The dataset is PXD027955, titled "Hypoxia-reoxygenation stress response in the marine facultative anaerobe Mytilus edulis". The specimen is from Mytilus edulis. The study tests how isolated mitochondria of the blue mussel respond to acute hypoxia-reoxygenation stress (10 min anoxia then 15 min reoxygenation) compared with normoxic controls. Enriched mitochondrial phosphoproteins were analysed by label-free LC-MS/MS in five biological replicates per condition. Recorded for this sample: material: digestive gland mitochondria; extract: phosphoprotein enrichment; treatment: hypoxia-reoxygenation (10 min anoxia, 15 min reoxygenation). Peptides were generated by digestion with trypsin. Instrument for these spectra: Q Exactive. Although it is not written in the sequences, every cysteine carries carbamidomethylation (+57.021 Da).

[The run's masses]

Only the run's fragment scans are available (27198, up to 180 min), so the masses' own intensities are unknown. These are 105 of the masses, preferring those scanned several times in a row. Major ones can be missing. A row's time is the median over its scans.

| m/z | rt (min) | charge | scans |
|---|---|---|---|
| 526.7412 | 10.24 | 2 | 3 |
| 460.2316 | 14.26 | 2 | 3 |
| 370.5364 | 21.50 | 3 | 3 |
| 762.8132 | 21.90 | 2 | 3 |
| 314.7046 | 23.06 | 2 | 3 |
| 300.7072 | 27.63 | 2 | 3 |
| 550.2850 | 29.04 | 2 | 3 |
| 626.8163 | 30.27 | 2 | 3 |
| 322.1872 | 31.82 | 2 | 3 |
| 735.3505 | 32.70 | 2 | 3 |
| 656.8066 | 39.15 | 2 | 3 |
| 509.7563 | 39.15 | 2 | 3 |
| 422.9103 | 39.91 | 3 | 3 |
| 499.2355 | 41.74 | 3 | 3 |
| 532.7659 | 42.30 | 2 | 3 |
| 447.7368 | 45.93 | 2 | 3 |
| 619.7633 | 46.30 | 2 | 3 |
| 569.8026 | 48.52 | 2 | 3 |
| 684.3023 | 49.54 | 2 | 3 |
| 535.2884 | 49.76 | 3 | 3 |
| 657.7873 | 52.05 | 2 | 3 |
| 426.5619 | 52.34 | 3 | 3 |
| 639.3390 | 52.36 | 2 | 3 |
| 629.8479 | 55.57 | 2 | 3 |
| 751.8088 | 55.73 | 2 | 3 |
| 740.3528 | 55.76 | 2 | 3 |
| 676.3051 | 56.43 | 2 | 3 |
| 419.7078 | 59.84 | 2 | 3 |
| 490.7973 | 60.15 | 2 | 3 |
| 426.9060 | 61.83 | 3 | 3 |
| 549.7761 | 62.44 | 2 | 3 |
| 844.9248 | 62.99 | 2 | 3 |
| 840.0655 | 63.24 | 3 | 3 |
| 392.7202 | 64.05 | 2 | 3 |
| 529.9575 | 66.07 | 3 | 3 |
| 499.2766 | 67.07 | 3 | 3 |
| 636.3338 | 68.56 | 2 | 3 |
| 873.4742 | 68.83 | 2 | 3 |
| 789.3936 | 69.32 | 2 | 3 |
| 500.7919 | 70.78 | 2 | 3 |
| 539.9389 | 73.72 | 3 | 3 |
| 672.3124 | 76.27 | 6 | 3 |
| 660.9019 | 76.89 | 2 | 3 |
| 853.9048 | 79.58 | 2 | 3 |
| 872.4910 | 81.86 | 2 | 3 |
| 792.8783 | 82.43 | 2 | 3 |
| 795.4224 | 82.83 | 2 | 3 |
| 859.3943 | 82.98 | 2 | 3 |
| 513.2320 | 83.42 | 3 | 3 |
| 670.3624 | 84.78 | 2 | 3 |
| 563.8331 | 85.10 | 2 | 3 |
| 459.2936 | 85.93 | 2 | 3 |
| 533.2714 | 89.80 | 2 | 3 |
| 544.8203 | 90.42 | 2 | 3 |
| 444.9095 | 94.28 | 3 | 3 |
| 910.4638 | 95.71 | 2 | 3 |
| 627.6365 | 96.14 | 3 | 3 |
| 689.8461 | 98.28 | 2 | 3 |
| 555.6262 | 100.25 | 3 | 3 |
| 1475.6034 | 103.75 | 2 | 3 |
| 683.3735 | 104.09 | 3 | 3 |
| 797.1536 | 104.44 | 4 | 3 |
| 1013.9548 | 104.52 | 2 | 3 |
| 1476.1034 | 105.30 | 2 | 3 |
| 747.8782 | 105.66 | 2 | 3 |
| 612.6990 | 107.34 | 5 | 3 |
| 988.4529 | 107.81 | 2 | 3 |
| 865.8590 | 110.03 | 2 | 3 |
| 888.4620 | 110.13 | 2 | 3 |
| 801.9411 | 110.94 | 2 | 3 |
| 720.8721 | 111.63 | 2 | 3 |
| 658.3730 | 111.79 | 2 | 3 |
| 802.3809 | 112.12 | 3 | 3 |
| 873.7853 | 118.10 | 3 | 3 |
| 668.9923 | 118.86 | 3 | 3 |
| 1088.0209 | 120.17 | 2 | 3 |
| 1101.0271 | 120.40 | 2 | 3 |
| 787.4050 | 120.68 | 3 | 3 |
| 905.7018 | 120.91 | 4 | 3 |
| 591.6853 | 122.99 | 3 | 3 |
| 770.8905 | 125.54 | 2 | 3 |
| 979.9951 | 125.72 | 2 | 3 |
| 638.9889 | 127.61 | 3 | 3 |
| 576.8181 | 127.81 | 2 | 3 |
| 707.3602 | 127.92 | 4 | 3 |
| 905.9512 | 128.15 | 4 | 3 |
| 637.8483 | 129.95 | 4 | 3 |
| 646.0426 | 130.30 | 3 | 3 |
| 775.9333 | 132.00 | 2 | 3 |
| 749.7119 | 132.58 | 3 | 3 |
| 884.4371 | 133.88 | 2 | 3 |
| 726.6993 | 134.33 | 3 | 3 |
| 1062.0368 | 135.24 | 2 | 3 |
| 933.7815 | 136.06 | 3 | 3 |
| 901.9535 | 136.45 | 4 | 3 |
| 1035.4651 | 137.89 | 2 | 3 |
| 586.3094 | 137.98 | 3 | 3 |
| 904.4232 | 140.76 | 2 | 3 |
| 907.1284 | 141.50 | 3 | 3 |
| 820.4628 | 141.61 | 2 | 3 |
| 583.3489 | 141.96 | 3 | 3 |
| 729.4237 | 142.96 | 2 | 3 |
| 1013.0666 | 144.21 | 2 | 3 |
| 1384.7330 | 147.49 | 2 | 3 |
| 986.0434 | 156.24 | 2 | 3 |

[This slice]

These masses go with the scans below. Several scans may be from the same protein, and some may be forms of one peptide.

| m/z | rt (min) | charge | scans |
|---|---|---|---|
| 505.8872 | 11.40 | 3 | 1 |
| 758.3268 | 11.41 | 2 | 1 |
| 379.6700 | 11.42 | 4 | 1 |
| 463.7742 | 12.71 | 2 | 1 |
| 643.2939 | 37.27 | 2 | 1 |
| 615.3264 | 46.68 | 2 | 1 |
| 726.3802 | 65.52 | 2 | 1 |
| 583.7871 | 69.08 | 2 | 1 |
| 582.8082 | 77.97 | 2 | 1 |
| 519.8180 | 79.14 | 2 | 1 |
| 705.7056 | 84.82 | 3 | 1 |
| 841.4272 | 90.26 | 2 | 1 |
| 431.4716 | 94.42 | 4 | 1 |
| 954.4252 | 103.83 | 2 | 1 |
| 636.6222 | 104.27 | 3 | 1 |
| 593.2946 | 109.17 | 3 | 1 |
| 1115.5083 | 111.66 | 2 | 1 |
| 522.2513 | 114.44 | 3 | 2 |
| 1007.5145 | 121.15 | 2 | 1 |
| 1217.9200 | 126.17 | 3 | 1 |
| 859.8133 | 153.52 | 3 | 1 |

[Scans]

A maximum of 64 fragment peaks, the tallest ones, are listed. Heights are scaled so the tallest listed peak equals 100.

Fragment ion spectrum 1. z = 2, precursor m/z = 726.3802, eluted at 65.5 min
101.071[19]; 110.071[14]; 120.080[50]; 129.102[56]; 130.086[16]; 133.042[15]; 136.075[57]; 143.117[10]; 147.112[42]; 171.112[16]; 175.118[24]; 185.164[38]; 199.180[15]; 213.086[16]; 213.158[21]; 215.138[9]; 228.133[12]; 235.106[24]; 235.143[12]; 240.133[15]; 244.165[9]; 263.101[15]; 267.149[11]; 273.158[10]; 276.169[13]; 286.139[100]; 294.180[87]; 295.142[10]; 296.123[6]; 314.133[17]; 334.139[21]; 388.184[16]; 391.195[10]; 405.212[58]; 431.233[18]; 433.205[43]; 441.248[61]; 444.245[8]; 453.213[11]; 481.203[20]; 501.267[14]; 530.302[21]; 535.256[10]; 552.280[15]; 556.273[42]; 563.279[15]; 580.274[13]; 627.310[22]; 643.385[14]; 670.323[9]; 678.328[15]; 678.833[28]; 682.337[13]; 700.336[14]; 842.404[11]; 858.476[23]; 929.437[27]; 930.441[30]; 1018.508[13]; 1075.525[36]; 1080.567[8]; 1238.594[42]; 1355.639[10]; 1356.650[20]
Explained peaks: y(1) +R at 175.118; y(4) +NAA at 431.233; y(5) +V at 530.302; y(6) +L at 643.385; y(8) +SQ at 858.476; y(9) +C at 1018.508; y(10) +G at 1075.525; y(11) +Y at 1238.594; b(2) +IV at 213.158; a(2) at 185.164; imm Q at 101.071; imm C(cam) at 133.042; imm Y at 136.075
Best candidate: IVYGCSQLVNAAR via the M+1 peak (very strong)

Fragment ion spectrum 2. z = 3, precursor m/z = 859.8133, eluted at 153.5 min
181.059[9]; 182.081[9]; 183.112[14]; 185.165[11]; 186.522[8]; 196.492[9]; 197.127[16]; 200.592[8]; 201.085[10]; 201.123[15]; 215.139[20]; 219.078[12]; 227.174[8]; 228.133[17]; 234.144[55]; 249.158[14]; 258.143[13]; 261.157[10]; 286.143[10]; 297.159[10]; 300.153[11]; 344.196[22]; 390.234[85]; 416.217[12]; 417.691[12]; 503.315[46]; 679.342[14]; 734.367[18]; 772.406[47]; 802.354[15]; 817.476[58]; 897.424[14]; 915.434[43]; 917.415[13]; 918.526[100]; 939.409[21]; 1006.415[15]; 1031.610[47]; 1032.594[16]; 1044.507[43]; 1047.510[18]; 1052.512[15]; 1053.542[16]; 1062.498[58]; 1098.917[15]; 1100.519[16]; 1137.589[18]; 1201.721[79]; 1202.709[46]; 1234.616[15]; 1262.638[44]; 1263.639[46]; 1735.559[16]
Explained peaks: y(2) +SK at 234.144; y(4) +GV at 390.234; y(5) +L at 503.315; y(8) +SNI at 817.476; y(9) +T at 918.526; y(10) +L at 1031.610; y(12) +GI at 1201.721; b(3) +GAV at 228.133; b(8) at 802.354; b(9) +L at 915.434; b(10) +F at 1062.498; b(9)-H2O at 897.424; int(TV-H2O) at 183.112; int(IT-H2O) at 197.127; int(TV) at 201.123; int(IT) at 215.139; int(IL) at 227.174; int(VGT) at 258.143; int(LF) at 261.157; int(LTSN) at 416.217
Best candidate: GAVGTCQQLFITVGILTSNILGVSK via the M+1 peak (strong)

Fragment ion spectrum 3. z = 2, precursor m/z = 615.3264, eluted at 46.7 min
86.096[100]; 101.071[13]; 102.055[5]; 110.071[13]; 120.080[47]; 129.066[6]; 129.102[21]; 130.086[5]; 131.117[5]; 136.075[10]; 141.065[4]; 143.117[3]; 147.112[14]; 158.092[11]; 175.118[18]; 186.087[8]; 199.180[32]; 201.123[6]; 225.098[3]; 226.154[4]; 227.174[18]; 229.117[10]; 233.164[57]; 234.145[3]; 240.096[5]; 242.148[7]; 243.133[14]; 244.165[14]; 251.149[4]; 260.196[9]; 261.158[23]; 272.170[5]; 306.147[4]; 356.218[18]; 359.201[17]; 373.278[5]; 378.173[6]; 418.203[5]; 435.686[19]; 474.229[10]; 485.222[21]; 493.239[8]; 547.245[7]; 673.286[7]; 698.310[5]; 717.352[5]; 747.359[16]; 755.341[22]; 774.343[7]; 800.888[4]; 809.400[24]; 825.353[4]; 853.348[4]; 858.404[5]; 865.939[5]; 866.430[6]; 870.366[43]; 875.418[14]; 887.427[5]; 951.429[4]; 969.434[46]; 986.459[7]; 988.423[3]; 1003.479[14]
Explained peaks: y(1) +R at 175.118; y(3) +QD at 418.203; y(4) +E at 547.245; y(6) +SL at 747.359; y(7) +Q at 875.418; y(8) +Q at 1003.479; b(2) +LI at 227.174; y(1)-NH3 at 158.092; y(8)-NH3 at 986.459; y(8)-H2O^2 at 493.239; a(2) at 199.180; imm L/I at 86.096; imm Q at 101.071; imm E at 102.055
Best candidate: LIQQSLEQDR (very strong)

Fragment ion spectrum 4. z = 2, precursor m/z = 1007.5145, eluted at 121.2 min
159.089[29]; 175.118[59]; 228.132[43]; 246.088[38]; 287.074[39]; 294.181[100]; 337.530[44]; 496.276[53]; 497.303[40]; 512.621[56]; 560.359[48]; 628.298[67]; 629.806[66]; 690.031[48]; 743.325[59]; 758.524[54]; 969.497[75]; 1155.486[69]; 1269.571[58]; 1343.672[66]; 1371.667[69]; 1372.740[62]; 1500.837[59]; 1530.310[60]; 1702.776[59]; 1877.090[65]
Explained peaks: y(2) +FK at 294.181; y(4) +TT at 496.276; b(6) at 628.298; b(7) +D at 743.325; b(9) +IL at 969.497; b(12)^2 +SDS at 629.806; b(13) +L at 1371.667; a(13) at 1343.672
Best candidate: TRPSADDILSDSLFTTFK (strong)

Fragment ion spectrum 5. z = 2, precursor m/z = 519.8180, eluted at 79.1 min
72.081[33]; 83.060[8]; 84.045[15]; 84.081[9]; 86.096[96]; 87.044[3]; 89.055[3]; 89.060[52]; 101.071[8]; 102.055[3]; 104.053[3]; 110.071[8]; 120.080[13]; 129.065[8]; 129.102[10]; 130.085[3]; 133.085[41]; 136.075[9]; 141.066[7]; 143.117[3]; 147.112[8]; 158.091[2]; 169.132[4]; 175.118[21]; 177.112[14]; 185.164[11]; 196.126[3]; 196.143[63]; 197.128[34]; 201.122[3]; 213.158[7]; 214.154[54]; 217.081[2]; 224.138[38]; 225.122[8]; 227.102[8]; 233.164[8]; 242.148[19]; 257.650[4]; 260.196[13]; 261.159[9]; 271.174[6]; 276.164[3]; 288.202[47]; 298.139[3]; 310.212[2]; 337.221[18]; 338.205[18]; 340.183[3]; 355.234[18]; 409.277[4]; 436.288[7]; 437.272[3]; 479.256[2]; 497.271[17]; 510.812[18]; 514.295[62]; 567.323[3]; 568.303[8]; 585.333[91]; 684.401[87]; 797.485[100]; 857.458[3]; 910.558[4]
Explained peaks: y(1) +R at 175.118; y(2) +L at 288.202; y(4) +PE at 514.295; y(4)^2 at 257.650; y(5) +A at 585.333; y(6) +V at 684.401; y(7) +L at 797.485; b(2) +QL at 242.148; b(3) +L at 355.234; y(1)-NH3 at 158.091; y(2)-NH3 at 271.174; y(4)-NH3 at 497.271; y(5)-H2O at 567.323; y(5)-NH3 at 568.303; b(2)-H2O at 224.138; b(2)-NH3 at 225.122; b(3)-H2O at 337.221; b(3)-NH3 at 338.205; b(4)-H2O at 436.288; b(4)-NH3 at 437.272; a(1) at 101.071; a(2) at 214.154; precursor-H2O^2 at 510.812; int(LV-CO) at 185.164; int(LV) at 213.158; int(PE) at 227.102; int(APE) at 298.139; int(PEL) at 340.183; imm V at 72.081; imm E-H2O at 84.045; imm L/I at 86.096; imm E at 102.055
Best candidate: QLLVAPELR (very strong)

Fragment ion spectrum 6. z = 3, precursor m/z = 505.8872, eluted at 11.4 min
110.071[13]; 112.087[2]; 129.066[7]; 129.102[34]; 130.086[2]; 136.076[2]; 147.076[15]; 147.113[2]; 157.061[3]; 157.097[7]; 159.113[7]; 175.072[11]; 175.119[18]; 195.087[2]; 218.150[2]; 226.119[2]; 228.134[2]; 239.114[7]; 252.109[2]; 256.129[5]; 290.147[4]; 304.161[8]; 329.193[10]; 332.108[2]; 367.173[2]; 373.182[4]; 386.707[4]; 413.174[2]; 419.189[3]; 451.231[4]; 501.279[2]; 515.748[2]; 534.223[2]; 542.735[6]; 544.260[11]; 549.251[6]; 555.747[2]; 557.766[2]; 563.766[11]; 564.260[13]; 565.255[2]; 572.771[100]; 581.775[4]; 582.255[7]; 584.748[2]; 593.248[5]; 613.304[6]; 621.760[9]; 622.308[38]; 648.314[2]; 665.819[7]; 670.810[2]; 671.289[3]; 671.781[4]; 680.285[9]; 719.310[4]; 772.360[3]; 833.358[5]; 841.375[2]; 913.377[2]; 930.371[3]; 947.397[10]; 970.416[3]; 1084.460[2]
Explained peaks: y(1) +R at 175.119; y(2) +D at 290.147; y(3) +E at 419.189; y(4) +Y at 582.255; y(5) +H at 719.310; y(6) +N at 833.358; y(7) +N at 947.397; y(8) +H at 1084.460; y(8)^2 at 542.735; y(9)^2 +T at 593.248; y(11)^2 +SS at 680.285; b(2) +GV at 157.097; b(10)^2 at 549.251; b(12)^2 +ED at 671.289; y(7)-NH3 at 930.371; y(8)-NH3^2 at 534.223; y(9)-NH3^2 at 584.748; y(11)-NH3^2 at 671.781; b(3)-H2O at 226.119; a(2) at 129.102; imm H at 110.071; imm R-NH3 at 112.087; imm Y at 136.076
Best candidate: GVSSTHNNHYEDR (strong)

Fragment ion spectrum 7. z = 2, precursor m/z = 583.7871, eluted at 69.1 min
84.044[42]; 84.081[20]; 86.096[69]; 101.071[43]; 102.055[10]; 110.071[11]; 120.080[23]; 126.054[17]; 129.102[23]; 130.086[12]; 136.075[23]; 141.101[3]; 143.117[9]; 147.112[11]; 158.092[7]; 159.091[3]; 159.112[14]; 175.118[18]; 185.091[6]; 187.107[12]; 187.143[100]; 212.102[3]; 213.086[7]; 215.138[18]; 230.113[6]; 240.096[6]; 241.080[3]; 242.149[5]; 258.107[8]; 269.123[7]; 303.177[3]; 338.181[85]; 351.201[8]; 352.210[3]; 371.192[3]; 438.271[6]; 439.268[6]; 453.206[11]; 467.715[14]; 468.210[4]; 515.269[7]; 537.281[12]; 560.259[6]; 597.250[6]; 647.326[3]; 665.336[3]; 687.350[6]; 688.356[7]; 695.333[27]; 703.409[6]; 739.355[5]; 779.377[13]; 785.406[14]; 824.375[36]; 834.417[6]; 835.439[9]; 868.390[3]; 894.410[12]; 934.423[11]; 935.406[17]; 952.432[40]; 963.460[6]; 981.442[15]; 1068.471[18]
Explained peaks: y(1) +R at 175.118; y(2) +Y at 338.181; y(3) +D at 453.206; y(5) +IE at 695.333; y(6) +E at 824.375; y(7) +Q at 952.432; b(2) +TL at 215.138; y(1)-NH3 at 158.092; y(7)-H2O at 934.423; y(7)-NH3 at 935.406; y(7)-H2O^2 at 467.715; y(7)-NH3^2 at 468.210; a(2) at 187.143; int(QE-CO) at 230.113; int(QE-H2O) at 240.096; int(LQ) at 242.149; int(QE) at 258.107; int(LQE) at 371.192; imm E-H2O at 84.044; imm L/I at 86.096; imm Q at 101.071; imm E at 102.055; imm Y at 136.075
Best candidate: TLQEIEDYR (very strong)

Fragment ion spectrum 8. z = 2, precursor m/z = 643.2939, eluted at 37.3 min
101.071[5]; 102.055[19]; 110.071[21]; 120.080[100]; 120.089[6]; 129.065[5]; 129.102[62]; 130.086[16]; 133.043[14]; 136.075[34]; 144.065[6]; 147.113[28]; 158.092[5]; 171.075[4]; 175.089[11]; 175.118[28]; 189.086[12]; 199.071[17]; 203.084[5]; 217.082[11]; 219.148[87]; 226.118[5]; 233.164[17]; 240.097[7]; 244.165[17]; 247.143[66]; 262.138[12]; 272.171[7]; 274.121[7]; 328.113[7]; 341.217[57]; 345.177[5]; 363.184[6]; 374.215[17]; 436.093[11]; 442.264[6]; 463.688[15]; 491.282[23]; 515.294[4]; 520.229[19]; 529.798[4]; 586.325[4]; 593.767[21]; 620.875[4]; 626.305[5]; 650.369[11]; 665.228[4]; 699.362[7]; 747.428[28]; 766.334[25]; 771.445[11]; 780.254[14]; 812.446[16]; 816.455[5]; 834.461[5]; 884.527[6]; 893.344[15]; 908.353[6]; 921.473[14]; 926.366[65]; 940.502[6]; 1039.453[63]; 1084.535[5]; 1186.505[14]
Explained peaks: y(1) +K at 147.113; y(2) +D at 262.138; y(3) +T at 363.184; y(4) +K at 491.282; y(6) +CD at 766.334; y(7) +C at 926.366; y(7)^2 at 463.688; y(8) +L at 1039.453; y(8)^2 at 520.229; y(9) +F at 1186.505; y(9)^2 at 593.767; b(2) +VF at 247.143; y(1)-H2O at 129.102; y(1)-NH3 at 130.086; y(3)-H2O at 345.177; y(7)-H2O at 908.353; a(2) at 219.148; int(TD-CO) at 189.086; int(TD-H2O) at 199.071; int(TD) at 217.082; int(LC) at 274.121; int(CCD) at 436.093; imm F at 120.080; imm C(cam) at 133.043
Best candidate: VFLCCDKTDK (strong)

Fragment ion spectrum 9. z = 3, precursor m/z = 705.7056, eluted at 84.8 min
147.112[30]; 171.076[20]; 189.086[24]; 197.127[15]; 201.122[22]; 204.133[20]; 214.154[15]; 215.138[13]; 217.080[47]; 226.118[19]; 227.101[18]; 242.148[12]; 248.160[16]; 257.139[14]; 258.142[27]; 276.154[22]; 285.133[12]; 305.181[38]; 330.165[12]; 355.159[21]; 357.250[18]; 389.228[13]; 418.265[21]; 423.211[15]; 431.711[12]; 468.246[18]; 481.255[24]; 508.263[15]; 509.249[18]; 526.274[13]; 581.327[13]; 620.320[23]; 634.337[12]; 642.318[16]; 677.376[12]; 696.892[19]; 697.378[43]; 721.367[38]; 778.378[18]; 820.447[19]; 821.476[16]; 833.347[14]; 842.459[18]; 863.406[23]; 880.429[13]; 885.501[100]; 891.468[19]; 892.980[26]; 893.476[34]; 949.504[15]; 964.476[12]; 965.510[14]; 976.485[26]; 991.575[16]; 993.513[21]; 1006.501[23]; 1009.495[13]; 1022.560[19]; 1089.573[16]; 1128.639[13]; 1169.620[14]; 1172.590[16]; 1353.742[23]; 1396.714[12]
Explained peaks: y(1) +K at 147.112; y(2) +E at 276.154; y(7) at 821.476; y(9) +GI at 991.575; y(10) +H at 1128.639; y(12) +PQ at 1353.742; y(12)^2 at 677.376; y(15)^2 +SDK at 842.459; y(16)^2 +T at 892.980; b(2) +TD at 217.080; b(3) +I at 330.165; y(2)-H2O at 258.142; a(2) at 189.086; y(16)^2+i at 893.476
Best candidate: TDITSDKPQHGITAFLIEK via the M+1 peak (very strong)

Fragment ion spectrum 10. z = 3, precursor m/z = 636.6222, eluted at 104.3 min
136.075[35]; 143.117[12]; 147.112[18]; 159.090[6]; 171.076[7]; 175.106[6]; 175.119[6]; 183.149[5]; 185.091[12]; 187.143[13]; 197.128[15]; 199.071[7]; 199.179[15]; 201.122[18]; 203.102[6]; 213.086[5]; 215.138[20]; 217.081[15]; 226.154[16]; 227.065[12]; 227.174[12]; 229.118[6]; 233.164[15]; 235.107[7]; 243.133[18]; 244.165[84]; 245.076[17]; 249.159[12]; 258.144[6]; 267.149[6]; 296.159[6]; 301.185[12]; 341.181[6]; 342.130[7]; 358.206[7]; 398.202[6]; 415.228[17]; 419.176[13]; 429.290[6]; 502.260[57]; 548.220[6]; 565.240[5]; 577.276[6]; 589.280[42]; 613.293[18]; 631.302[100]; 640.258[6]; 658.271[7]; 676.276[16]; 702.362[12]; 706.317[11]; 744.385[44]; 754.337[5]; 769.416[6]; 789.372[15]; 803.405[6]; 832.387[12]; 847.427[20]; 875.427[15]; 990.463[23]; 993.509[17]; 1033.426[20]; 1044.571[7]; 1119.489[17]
Explained peaks: y(1) +K at 147.112; y(2) +P at 244.165; y(3) +N at 358.206; y(4) +G at 415.228; y(5) +S at 502.260; y(6) +E at 631.302; y(7) +L at 744.385; y(8) +M at 875.427; y(10) +ED at 1119.489; b(2) +TT at 203.102; b(4) +TD at 419.176; b(5) +E at 548.220; b(6) +Q at 676.276; b(9) +LED at 1033.426; y(2)-H2O at 226.154; y(3)-NH3 at 341.181; y(4)-NH3 at 398.202; y(6)-H2O at 613.293; b(2)-H2O at 185.091; b(6)-H2O at 658.271; a(2) at 175.106; int(TD-H2O) at 199.071; int(LE-CO) at 215.138; int(TD) at 217.081; int(DE-H2O) at 227.065; int(LE) at 243.133; int(DE) at 245.076
Best candidate: TTTDEQLEDMLESGNPK (very strong)

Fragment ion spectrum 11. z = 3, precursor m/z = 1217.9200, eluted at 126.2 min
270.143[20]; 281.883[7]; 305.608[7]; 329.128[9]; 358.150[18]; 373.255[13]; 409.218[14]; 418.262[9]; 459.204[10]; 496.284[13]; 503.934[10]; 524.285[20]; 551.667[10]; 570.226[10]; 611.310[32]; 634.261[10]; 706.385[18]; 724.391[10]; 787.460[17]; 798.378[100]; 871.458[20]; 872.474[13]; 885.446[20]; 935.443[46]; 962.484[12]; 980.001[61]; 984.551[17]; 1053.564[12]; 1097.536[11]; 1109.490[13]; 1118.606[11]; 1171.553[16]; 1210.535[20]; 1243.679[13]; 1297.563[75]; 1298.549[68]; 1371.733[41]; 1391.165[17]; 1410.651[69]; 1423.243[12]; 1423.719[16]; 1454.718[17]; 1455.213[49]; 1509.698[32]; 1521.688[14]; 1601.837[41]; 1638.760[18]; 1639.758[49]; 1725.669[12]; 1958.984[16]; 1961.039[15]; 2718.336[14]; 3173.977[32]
Explained peaks: nothing assigned
Best candidate: unknown

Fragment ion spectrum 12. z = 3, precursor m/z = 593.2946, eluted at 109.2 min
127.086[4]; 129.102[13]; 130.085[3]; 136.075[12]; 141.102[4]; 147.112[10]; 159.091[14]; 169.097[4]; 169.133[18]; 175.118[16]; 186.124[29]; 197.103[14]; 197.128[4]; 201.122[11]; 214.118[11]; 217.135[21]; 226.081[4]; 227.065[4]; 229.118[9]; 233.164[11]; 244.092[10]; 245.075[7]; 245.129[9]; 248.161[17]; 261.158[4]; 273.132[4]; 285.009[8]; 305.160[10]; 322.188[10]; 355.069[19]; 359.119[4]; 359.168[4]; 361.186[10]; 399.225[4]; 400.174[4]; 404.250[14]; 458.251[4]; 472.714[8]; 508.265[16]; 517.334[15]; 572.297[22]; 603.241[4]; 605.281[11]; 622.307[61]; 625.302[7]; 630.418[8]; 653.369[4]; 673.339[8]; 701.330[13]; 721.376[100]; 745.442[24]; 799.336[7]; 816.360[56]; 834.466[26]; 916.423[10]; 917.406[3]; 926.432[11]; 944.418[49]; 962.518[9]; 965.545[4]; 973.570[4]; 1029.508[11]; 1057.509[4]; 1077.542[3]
Explained peaks: y(1) +R at 175.118; y(2) +F at 322.188; y(3) +W at 508.265; y(4) +N at 622.307; y(5) +V at 721.376; y(6) +I at 834.466; y(7) +Q at 962.518; y(8) +D at 1077.542; b(4) at 458.251; b(5) +N at 572.297; b(6) +E at 701.330; b(7) +D at 816.360; b(8) +Q at 944.418; b(8)^2 at 472.714; b(9) +I at 1057.509; y(2)-NH3 at 305.160; y(4)-NH3 at 605.281; b(2)-NH3 at 197.103; b(7)-NH3 at 799.336; b(7)-NH3^2 at 400.174; a(6) at 673.339; a(8) at 916.423; a(9) at 1029.508; int(VN-CO) at 186.124; int(VN) at 214.118; int(PF-CO) at 217.135; int(NE-H2O) at 226.081; int(ED-H2O) at 227.065; int(NE) at 244.092; int(ED) at 245.075; int(PF) at 245.129; int(NED) at 359.119; int(PFN) at 359.168; int(PFNED) at 603.241; imm W at 159.091
Best candidate: GRPFNEDQIVNWFR (very strong)

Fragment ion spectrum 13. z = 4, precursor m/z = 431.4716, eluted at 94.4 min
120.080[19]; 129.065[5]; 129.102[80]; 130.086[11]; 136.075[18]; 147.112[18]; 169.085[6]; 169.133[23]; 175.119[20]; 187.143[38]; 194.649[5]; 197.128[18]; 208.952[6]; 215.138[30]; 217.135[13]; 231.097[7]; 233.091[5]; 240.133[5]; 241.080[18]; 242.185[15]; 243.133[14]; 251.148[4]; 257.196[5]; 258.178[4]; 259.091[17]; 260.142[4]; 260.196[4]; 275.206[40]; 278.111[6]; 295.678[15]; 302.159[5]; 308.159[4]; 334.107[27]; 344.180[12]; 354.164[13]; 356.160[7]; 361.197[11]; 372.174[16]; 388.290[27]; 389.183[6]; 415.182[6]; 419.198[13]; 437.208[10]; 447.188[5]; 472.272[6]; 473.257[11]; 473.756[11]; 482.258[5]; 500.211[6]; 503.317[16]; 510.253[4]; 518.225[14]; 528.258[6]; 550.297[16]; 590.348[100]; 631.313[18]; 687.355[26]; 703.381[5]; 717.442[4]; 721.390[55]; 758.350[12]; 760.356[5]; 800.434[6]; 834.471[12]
Explained peaks: y(1) +K at 147.112; y(2) +K at 275.206; y(3) +I at 388.290; y(3)^2 at 194.649; y(4) +D at 503.317; y(5) +S at 590.348; y(5)^2 at 295.678; y(6) +M at 721.390; y(6)^2 at 361.197; y(7) +L at 834.471; y(8)^2 +E at 482.258; b(2) +MK at 260.142; b(3) +E at 389.183; b(4) +E at 518.225; b(5) +L at 631.313; b(6) +E at 760.356; y(1)-H2O at 129.102; y(1)-NH3 at 130.086; y(2)-H2O at 257.196; y(2)-NH3 at 258.178; y(6)-H2O at 703.381; y(8)-H2O^2 at 473.257; b(4)-H2O at 500.211; int(EL-CO) at 215.138; int(EE-CO) at 231.097; int(EE-H2O) at 241.080; int(IK) at 242.185; int(EL) at 243.133; int(EE) at 259.091; int(MSD) at 334.107; int(EEL-H2O) at 354.164; int(EEL) at 372.174; int(LMSD) at 447.188; y(8)-H2O^2+i at 473.756
Best candidate: MKEELEELMSDIKK (very strong)

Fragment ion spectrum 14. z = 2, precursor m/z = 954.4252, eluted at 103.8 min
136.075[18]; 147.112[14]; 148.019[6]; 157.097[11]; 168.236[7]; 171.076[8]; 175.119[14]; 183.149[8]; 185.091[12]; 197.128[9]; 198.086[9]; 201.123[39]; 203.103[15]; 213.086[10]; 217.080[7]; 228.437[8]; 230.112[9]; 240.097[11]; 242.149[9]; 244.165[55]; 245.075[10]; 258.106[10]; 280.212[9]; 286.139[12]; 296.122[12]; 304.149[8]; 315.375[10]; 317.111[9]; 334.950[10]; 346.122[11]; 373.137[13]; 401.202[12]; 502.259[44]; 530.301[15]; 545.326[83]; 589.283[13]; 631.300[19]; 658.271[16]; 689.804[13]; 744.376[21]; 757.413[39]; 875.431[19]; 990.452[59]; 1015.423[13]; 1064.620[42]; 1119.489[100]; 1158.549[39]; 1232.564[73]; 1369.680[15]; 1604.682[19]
Same neutral mass as scan 10, at another charge and at about the same time. Recurring here: that scan's b(2), y(1), y(2), y(5), y(6), y(7), y(8) and y(10).
Explained peaks: y(1) +K at 147.112; y(2) +P at 244.165; y(5) +SGN at 502.259; y(6) +E at 631.300; y(7) +L at 744.376; y(8) +M at 875.431; y(9) +D at 990.452; y(10) +E at 1119.489; y(11) +L at 1232.564; y(14) +DEQ at 1604.682; b(2) +TT at 203.103; b(3) +T at 304.149; b(2)-H2O at 185.091; b(3)-H2O at 286.139; b(6)-H2O at 658.271; b(9)-H2O at 1015.423; int(TD) at 217.080; int(EQ-CO) at 230.112; int(EQ-H2O) at 240.097; int(QL) at 242.149; int(DE) at 245.075; int(EQ) at 258.106; int(TDE) at 346.122; int(DEQ) at 373.137
Best candidate: TTTDEQLEDMLESGNPK (very strong)

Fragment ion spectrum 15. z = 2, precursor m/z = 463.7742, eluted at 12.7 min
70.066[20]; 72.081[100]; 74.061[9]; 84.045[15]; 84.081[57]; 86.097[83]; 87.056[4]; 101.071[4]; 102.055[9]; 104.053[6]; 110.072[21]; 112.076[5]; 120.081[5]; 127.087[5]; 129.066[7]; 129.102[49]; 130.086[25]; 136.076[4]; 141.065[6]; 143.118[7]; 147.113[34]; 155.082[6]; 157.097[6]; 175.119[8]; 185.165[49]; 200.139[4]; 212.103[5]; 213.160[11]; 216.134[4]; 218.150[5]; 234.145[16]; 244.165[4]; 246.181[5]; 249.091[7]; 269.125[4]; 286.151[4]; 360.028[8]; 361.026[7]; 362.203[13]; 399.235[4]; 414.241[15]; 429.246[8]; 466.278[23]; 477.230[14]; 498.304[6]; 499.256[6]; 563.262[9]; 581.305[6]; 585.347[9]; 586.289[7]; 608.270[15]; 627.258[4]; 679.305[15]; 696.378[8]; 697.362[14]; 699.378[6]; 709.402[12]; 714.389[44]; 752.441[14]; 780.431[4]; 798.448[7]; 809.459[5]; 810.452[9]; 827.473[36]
Explained peaks: y(1) +K at 147.113; y(2) +A at 218.150; y(4) +PN at 429.246; y(5) +R at 585.347; y(6) +E at 714.389; y(7) +L at 827.473; y(7)^2 at 414.241; b(2) +VL at 213.160; b(4) +ER at 498.304; b(6) +PN at 709.402; b(7) +A at 780.431; y(1)-H2O at 129.102; y(1)-NH3 at 130.086; y(2)-H2O at 200.139; y(6)-H2O at 696.378; y(6)-NH3 at 697.362; y(7)-H2O at 809.459; y(7)-NH3 at 810.452; a(2) at 185.165; a(7) at 752.441; int(PN) at 212.103; int(ER) at 286.151; int(LER) at 399.235; imm P at 70.066; imm V at 72.081; imm E-H2O at 84.045; imm K-NH3 at 84.081; imm L/I at 86.097; imm N at 87.056; imm E at 102.055
Best candidate: VLERPNAK (very strong)

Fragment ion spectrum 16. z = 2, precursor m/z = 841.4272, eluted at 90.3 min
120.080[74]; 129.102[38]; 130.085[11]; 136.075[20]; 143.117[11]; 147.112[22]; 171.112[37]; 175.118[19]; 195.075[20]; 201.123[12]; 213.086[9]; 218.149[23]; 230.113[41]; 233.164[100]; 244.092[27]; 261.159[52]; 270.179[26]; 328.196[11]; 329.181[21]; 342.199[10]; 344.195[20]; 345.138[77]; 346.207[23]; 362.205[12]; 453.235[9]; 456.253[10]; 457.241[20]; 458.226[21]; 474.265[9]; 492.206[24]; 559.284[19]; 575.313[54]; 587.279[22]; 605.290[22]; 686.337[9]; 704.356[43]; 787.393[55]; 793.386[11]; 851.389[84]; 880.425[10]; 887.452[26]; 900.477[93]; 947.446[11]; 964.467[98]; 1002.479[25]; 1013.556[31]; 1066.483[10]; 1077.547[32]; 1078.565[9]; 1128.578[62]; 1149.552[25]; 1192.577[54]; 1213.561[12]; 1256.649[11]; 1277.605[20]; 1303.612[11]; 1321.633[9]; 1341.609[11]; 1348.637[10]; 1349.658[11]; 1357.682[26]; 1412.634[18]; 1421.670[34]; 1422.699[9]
Explained peaks: y(1) +K at 147.112; y(2) +A at 218.149; y(3) +Q at 346.207; y(4) +Q at 474.265; y(5) +T at 575.313; y(6) +E at 704.356; y(7) +M[Oxidation] at 851.389; y(8) +I at 964.467; y(9) +I at 1077.547; y(10) +D at 1192.577; y(12) +TQ at 1421.670; b(2) +IF at 261.159; b(3) +T at 362.205; b(5) +QD at 605.290; y(1)-H2O at 129.102; y(1)-NH3 at 130.085; y(2)-NH3 at 201.123; y(3)-H2O at 328.196; y(3)-NH3 at 329.181; y(4)-H2O at 456.253; y(4)-NH3 at 457.241; y(6)-H2O at 686.337; y(7)-CH4SO at 787.393; y(8)-CH4SO at 900.477; y(8)-NH3 at 947.446; y(9)-CH4SO at 1013.556; y(10)-CH4SO at 1128.578; y(11)-CH4SO at 1256.649; y(11)-NH3 at 1303.612; y(12)-CH4SO at 1357.682; b(3)-H2O at 344.195; b(5)-H2O at 587.279; a(2) at 233.164; int(TQ) at 230.113; int(QD) at 244.092; int(DII) at 342.199; int(TQD) at 345.138; int(TQDI) at 458.226; int(FTQD) at 492.206; imm F at 120.080
Best candidate: IFTQDIIM[Oxidation]ETQQAK (very strong)

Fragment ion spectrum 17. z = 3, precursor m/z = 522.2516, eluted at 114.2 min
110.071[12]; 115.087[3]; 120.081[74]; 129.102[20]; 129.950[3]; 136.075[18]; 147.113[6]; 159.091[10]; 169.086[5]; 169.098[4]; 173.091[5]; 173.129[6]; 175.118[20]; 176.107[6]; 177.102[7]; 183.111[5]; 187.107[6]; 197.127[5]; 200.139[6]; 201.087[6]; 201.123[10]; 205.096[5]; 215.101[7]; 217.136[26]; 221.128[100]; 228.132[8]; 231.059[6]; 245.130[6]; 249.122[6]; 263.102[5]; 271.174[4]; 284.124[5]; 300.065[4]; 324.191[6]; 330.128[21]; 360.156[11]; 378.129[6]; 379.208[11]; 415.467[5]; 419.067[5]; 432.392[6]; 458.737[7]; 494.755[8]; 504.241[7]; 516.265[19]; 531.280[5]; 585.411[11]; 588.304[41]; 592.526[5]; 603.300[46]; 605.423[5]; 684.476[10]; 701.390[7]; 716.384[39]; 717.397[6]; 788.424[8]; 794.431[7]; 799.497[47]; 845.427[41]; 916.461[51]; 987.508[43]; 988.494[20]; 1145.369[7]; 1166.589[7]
Explained peaks: y(1) +R at 175.118; y(3) +GF at 379.208; y(4) +H at 516.265; y(5) +S at 603.300; y(6) +L at 716.384; y(7) +E at 845.427; y(8) +A at 916.461; y(8)^2 at 458.737; y(9) +A at 987.508; b(2) +TF at 249.122; a(2) at 221.128; int(AE-CO) at 173.091; int(LS-CO) at 173.129; int(GF-CO) at 177.102; int(LS-H2O) at 183.111; int(DV-CO) at 187.107; int(AE) at 201.087; int(LS) at 201.123; int(GF) at 205.096; int(DV) at 215.101; int(DD) at 231.059; int(FD) at 263.102; int(DDV) at 330.128; int(FDD) at 378.129; imm H at 110.071; imm F at 120.081
Best candidate: TFDDVAAELSHGFR (very strong)

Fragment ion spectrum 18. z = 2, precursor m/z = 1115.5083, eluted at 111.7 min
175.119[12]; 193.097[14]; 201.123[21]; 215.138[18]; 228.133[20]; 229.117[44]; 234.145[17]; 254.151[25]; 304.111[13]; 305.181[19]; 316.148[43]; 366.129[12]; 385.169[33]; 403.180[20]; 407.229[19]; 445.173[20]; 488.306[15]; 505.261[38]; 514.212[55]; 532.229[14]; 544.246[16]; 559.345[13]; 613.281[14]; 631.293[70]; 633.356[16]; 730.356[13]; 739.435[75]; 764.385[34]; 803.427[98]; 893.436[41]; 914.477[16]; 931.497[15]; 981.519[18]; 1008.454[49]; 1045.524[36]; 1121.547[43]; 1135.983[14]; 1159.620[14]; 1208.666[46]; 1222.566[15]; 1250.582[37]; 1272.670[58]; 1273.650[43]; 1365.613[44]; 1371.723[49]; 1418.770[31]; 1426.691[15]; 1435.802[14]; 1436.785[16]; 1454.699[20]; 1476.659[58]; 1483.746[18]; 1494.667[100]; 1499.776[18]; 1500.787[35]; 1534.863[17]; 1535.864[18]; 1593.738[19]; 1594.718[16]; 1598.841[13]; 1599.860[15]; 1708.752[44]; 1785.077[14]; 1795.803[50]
Explained peaks: y(2) +SK at 234.145; y(3) +A at 305.181; y(5) +AE at 505.261; y(6) +K at 633.356; y(7) +M at 764.385; y(8) +E at 893.436; y(9) +D at 1008.454; y(10) +L at 1121.547; y(11) +E at 1250.582; y(12) +D at 1365.613; y(13) +E at 1494.667; y(14) +V at 1593.738; y(15) +D at 1708.752; y(16) +S at 1795.803; b(2) +LT at 215.138; y(13)-H2O at 1476.659; b(3)-H2O at 254.151; int(YSD) at 366.129
Best candidate: LTGYSDVEDELDEMKAEASK (very strong)

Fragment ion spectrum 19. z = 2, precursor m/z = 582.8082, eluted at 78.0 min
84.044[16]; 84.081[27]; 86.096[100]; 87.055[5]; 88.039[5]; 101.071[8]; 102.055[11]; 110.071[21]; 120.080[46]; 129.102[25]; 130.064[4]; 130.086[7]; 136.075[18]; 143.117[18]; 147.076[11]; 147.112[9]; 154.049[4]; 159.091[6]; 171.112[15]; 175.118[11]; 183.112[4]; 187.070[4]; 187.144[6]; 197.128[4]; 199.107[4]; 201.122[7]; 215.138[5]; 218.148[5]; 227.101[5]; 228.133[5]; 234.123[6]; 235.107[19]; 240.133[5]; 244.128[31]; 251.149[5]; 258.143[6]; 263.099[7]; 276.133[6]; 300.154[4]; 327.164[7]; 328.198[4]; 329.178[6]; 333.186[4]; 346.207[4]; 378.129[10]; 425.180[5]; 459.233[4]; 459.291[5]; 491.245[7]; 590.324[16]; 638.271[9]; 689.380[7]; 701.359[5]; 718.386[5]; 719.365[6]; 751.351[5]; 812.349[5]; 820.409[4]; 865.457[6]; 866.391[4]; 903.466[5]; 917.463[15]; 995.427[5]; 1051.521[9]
Explained peaks: y(1) +K at 147.112; y(2) +A at 218.148; y(3) +Q at 346.207; y(4) +I at 459.291; y(6) +QM at 718.386; y(7) +F at 865.457; y(9) +GE at 1051.521; b(2) +IG at 171.112; b(3) +E at 300.154; y(1)-H2O at 129.102; y(1)-NH3 at 130.086; y(2)-NH3 at 201.122; y(3)-H2O at 328.198; y(3)-NH3 at 329.178; y(6)-NH3 at 701.359; a(2) at 143.117; int(GE) at 187.070; int(FQ) at 276.133; imm E-H2O at 84.044; imm K-NH3 at 84.081; imm L/I at 86.096; imm Q at 101.071; imm E at 102.055; imm F at 120.080
Best candidate: IGEFQMIQAK (very strong)

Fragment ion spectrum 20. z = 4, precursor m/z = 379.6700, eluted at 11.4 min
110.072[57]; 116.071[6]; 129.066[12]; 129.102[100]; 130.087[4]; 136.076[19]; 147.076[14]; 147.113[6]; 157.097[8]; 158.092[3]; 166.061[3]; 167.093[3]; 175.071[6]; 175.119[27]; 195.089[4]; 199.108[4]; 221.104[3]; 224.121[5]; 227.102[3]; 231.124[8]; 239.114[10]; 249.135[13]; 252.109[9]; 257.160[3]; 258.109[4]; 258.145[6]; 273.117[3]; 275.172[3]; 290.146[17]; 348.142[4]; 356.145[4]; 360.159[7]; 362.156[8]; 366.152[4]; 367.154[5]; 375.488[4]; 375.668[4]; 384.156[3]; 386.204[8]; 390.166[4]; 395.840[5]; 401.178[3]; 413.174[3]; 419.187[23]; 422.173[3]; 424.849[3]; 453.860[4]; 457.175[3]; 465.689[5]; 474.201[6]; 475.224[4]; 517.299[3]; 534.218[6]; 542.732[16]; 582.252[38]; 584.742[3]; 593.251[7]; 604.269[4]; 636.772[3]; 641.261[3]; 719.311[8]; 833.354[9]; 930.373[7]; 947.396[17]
The same neutral mass as scan 6, at another charge and at about the same time. Recurring here: that scan's y(2), y(3), y(4), y(5), y(6), y(7), y(8)^2 and y(9)^2.
Explained peaks: y(1) +R at 175.119; y(2) +D at 290.146; y(3) +E at 419.187; y(4) +Y at 582.252; y(5) +H at 719.311; y(5)^2 at 360.159; y(6) +N at 833.354; y(7) +N at 947.396; y(7)^2 at 474.201; y(8)^2 +H at 542.732; y(8)^3 at 362.156; y(9)^2 +T at 593.251; y(9)^3 at 395.840; y(10)^2 +S at 636.772; y(10)^3 at 424.849; y(11)^3 +S at 453.860; b(2) +GV at 157.097; y(1)-NH3 at 158.092; y(2)-NH3 at 273.117; y(3)-H2O at 401.178; y(7)-NH3 at 930.373; y(7)-NH3^2 at 465.689; y(8)-NH3^2 at 534.218; y(9)-NH3^2 at 584.742; a(2) at 129.102; int(SS-CO) at 147.076; int(SS) at 175.071; int(TH-H2O) at 221.104; int(TH) at 239.114; int(HN) at 252.109; int(HNN) at 366.152; imm H at 110.072; imm Y at 136.076
Best candidate: GVSSTHNNHYEDR (very strong)

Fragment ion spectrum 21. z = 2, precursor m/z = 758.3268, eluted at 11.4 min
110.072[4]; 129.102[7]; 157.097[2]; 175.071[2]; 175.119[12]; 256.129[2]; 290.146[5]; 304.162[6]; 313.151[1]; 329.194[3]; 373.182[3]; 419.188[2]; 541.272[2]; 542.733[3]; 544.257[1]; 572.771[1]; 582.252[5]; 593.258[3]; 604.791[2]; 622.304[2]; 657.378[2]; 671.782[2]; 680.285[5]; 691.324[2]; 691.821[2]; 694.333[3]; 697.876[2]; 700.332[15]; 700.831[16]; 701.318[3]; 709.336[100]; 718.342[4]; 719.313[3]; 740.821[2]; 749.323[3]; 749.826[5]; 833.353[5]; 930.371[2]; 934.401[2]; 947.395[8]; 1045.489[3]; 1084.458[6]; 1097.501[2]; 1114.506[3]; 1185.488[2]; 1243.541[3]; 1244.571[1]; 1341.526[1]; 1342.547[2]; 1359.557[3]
Same neutral mass as scan 6, in a different charge state and at about the same time. Shared peaks include that scan's y(4), y(5), y(6), y(7), y(8), y(8)^2, y(9)^2 and y(11)^2.
Explained peaks: y(1) +R at 175.119; y(2) +D at 290.146; y(3) +E at 419.188; y(4) +Y at 582.252; y(5) +H at 719.313; y(6) +N at 833.353; y(7) +N at 947.395; y(8) +H at 1084.458; y(8)^2 at 542.733; y(9) +T at 1185.488; y(9)^2 at 593.258; y(11) +SS at 1359.557; y(11)^2 at 680.285; b(2) +GV at 157.097; b(9) at 934.401; b(12) +YED at 1341.526; y(7)-NH3 at 930.371; y(11)-NH3 at 1342.547; y(11)-NH3^2 at 671.782; b(4)-H2O at 313.151; a(2) at 129.102; precursor-H2O^2 at 749.323; precursor-NH3^2 at 749.826; imm H at 110.072
Best candidate: GVSSTHNNHYEDR (strong)

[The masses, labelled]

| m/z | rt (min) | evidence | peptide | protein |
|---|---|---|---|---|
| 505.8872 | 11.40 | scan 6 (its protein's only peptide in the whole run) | GVSSTHNNHYEDR | Reverse transcriptase domain-containing protein (A0A8S3RN44) (rests on one peptide) |
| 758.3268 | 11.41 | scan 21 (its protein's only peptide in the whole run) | GVSSTHNNHYEDR | Reverse transcriptase domain-containing protein (A0A8S3RN44) (rests on one peptide) |
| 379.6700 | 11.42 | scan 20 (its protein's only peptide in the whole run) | GVSSTHNNHYEDR | Reverse transcriptase domain-containing protein (A0A8S3RN44) (rests on one peptide) |
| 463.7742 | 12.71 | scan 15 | VLERPNAK | non-specific serine/threonine protein kinase (A0A8S3R7B0) |
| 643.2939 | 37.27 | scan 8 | VFLCCDKTDK | non-specific serine/threonine protein kinase (A0A8S3R7B0) |
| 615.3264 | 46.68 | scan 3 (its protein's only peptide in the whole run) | LIQQSLEQDR | PPP1R9 (A0A8S3TMK9) (rests on one peptide) |
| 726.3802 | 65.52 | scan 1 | IVYGCSQLVNAAR via the M+1 peak | SCFD1 (A0A8S3R009) |
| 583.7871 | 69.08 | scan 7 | TLQEIEDYR | SCFD1 (A0A8S3R009) |
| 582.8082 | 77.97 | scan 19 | IGEFQMIQAK | Isovaleryl-CoA dehydrogenase, mitochondrial (A0A8S3S9V9) |
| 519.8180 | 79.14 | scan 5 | QLLVAPELR | Major facilitator superfamily (MFS) profile domain-containing protein (A0A8S3REW9) |
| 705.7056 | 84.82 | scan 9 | TDITSDKPQHGITAFLIEK via the M+1 peak | Isovaleryl-CoA dehydrogenase, mitochondrial (A0A8S3S9V9) |
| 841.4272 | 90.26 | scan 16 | IFTQDIIM[Oxidation]ETQQAK | STX1A (A0A8S3PPB4) |
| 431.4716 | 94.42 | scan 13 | MKEELEELMSDIKK | STX1A (A0A8S3PPB4) |
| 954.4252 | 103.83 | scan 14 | TTTDEQLEDMLESGNPK | STX1A (A0A8S3PPB4) |
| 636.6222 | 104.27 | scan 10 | TTTDEQLEDMLESGNPK | STX1A (A0A8S3PPB4) |
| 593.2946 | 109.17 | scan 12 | GRPFNEDQIVNWFR | non-specific serine/threonine protein kinase (A0A8S3R7B0) |
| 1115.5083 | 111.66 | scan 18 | LTGYSDVEDELDEMKAEASK | Major facilitator superfamily (MFS) profile domain-containing protein (A0A8S3REW9) |
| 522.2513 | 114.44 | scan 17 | TFDDVAAELSHGFR | Major facilitator superfamily (MFS) profile domain-containing protein (A0A8S3REW9) |
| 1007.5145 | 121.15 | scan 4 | TRPSADDILSDSLFTTFK | non-specific serine/threonine protein kinase (A0A8S3R7B0) |
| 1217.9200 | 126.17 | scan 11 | unassigned | - |
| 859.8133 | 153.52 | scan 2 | GAVGTCQQLFITVGILTSNILGVSK via the M+1 peak | Major facilitator superfamily (MFS) profile domain-containing protein (A0A8S3REW9) |

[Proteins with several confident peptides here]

- Scans 1 and 7: 2 peptides of SCFD1 (MEDL_16854, A0A8S3R009). These scans cover residues 545-553 and 610-622 of its 634 residues.
- Scans 2, 5, 17 and 18: 4 peptides of Major facilitator superfamily (MFS) profile domain-containing protein (MEDL_19721, A0A8S3REW9). These scans cover residues 202-226, 279-298, 309-317 and 515-528 of its 550 residues.
- Scans 4, 8, 12 and 15: 4 peptides of non-specific serine/threonine protein kinase (MEDL_17241, A0A8S3R7B0). These scans cover residues 24-33, 104-117, 160-167 and 254-271 of its 465 residues.
- Scans 9 and 19: 2 peptides of Isovaleryl-CoA dehydrogenase, mitochondrial (MEDL_28929, A0A8S3S9V9). These scans cover residues 433-451 and 543-552 of its 650 residues.
- Scans 10, 13, 14 and 16: 3 peptides of STX1A (MEDL_1266, A0A8S3PPB4). These scans cover residues 73-86 and 161-191 of its 291 residues.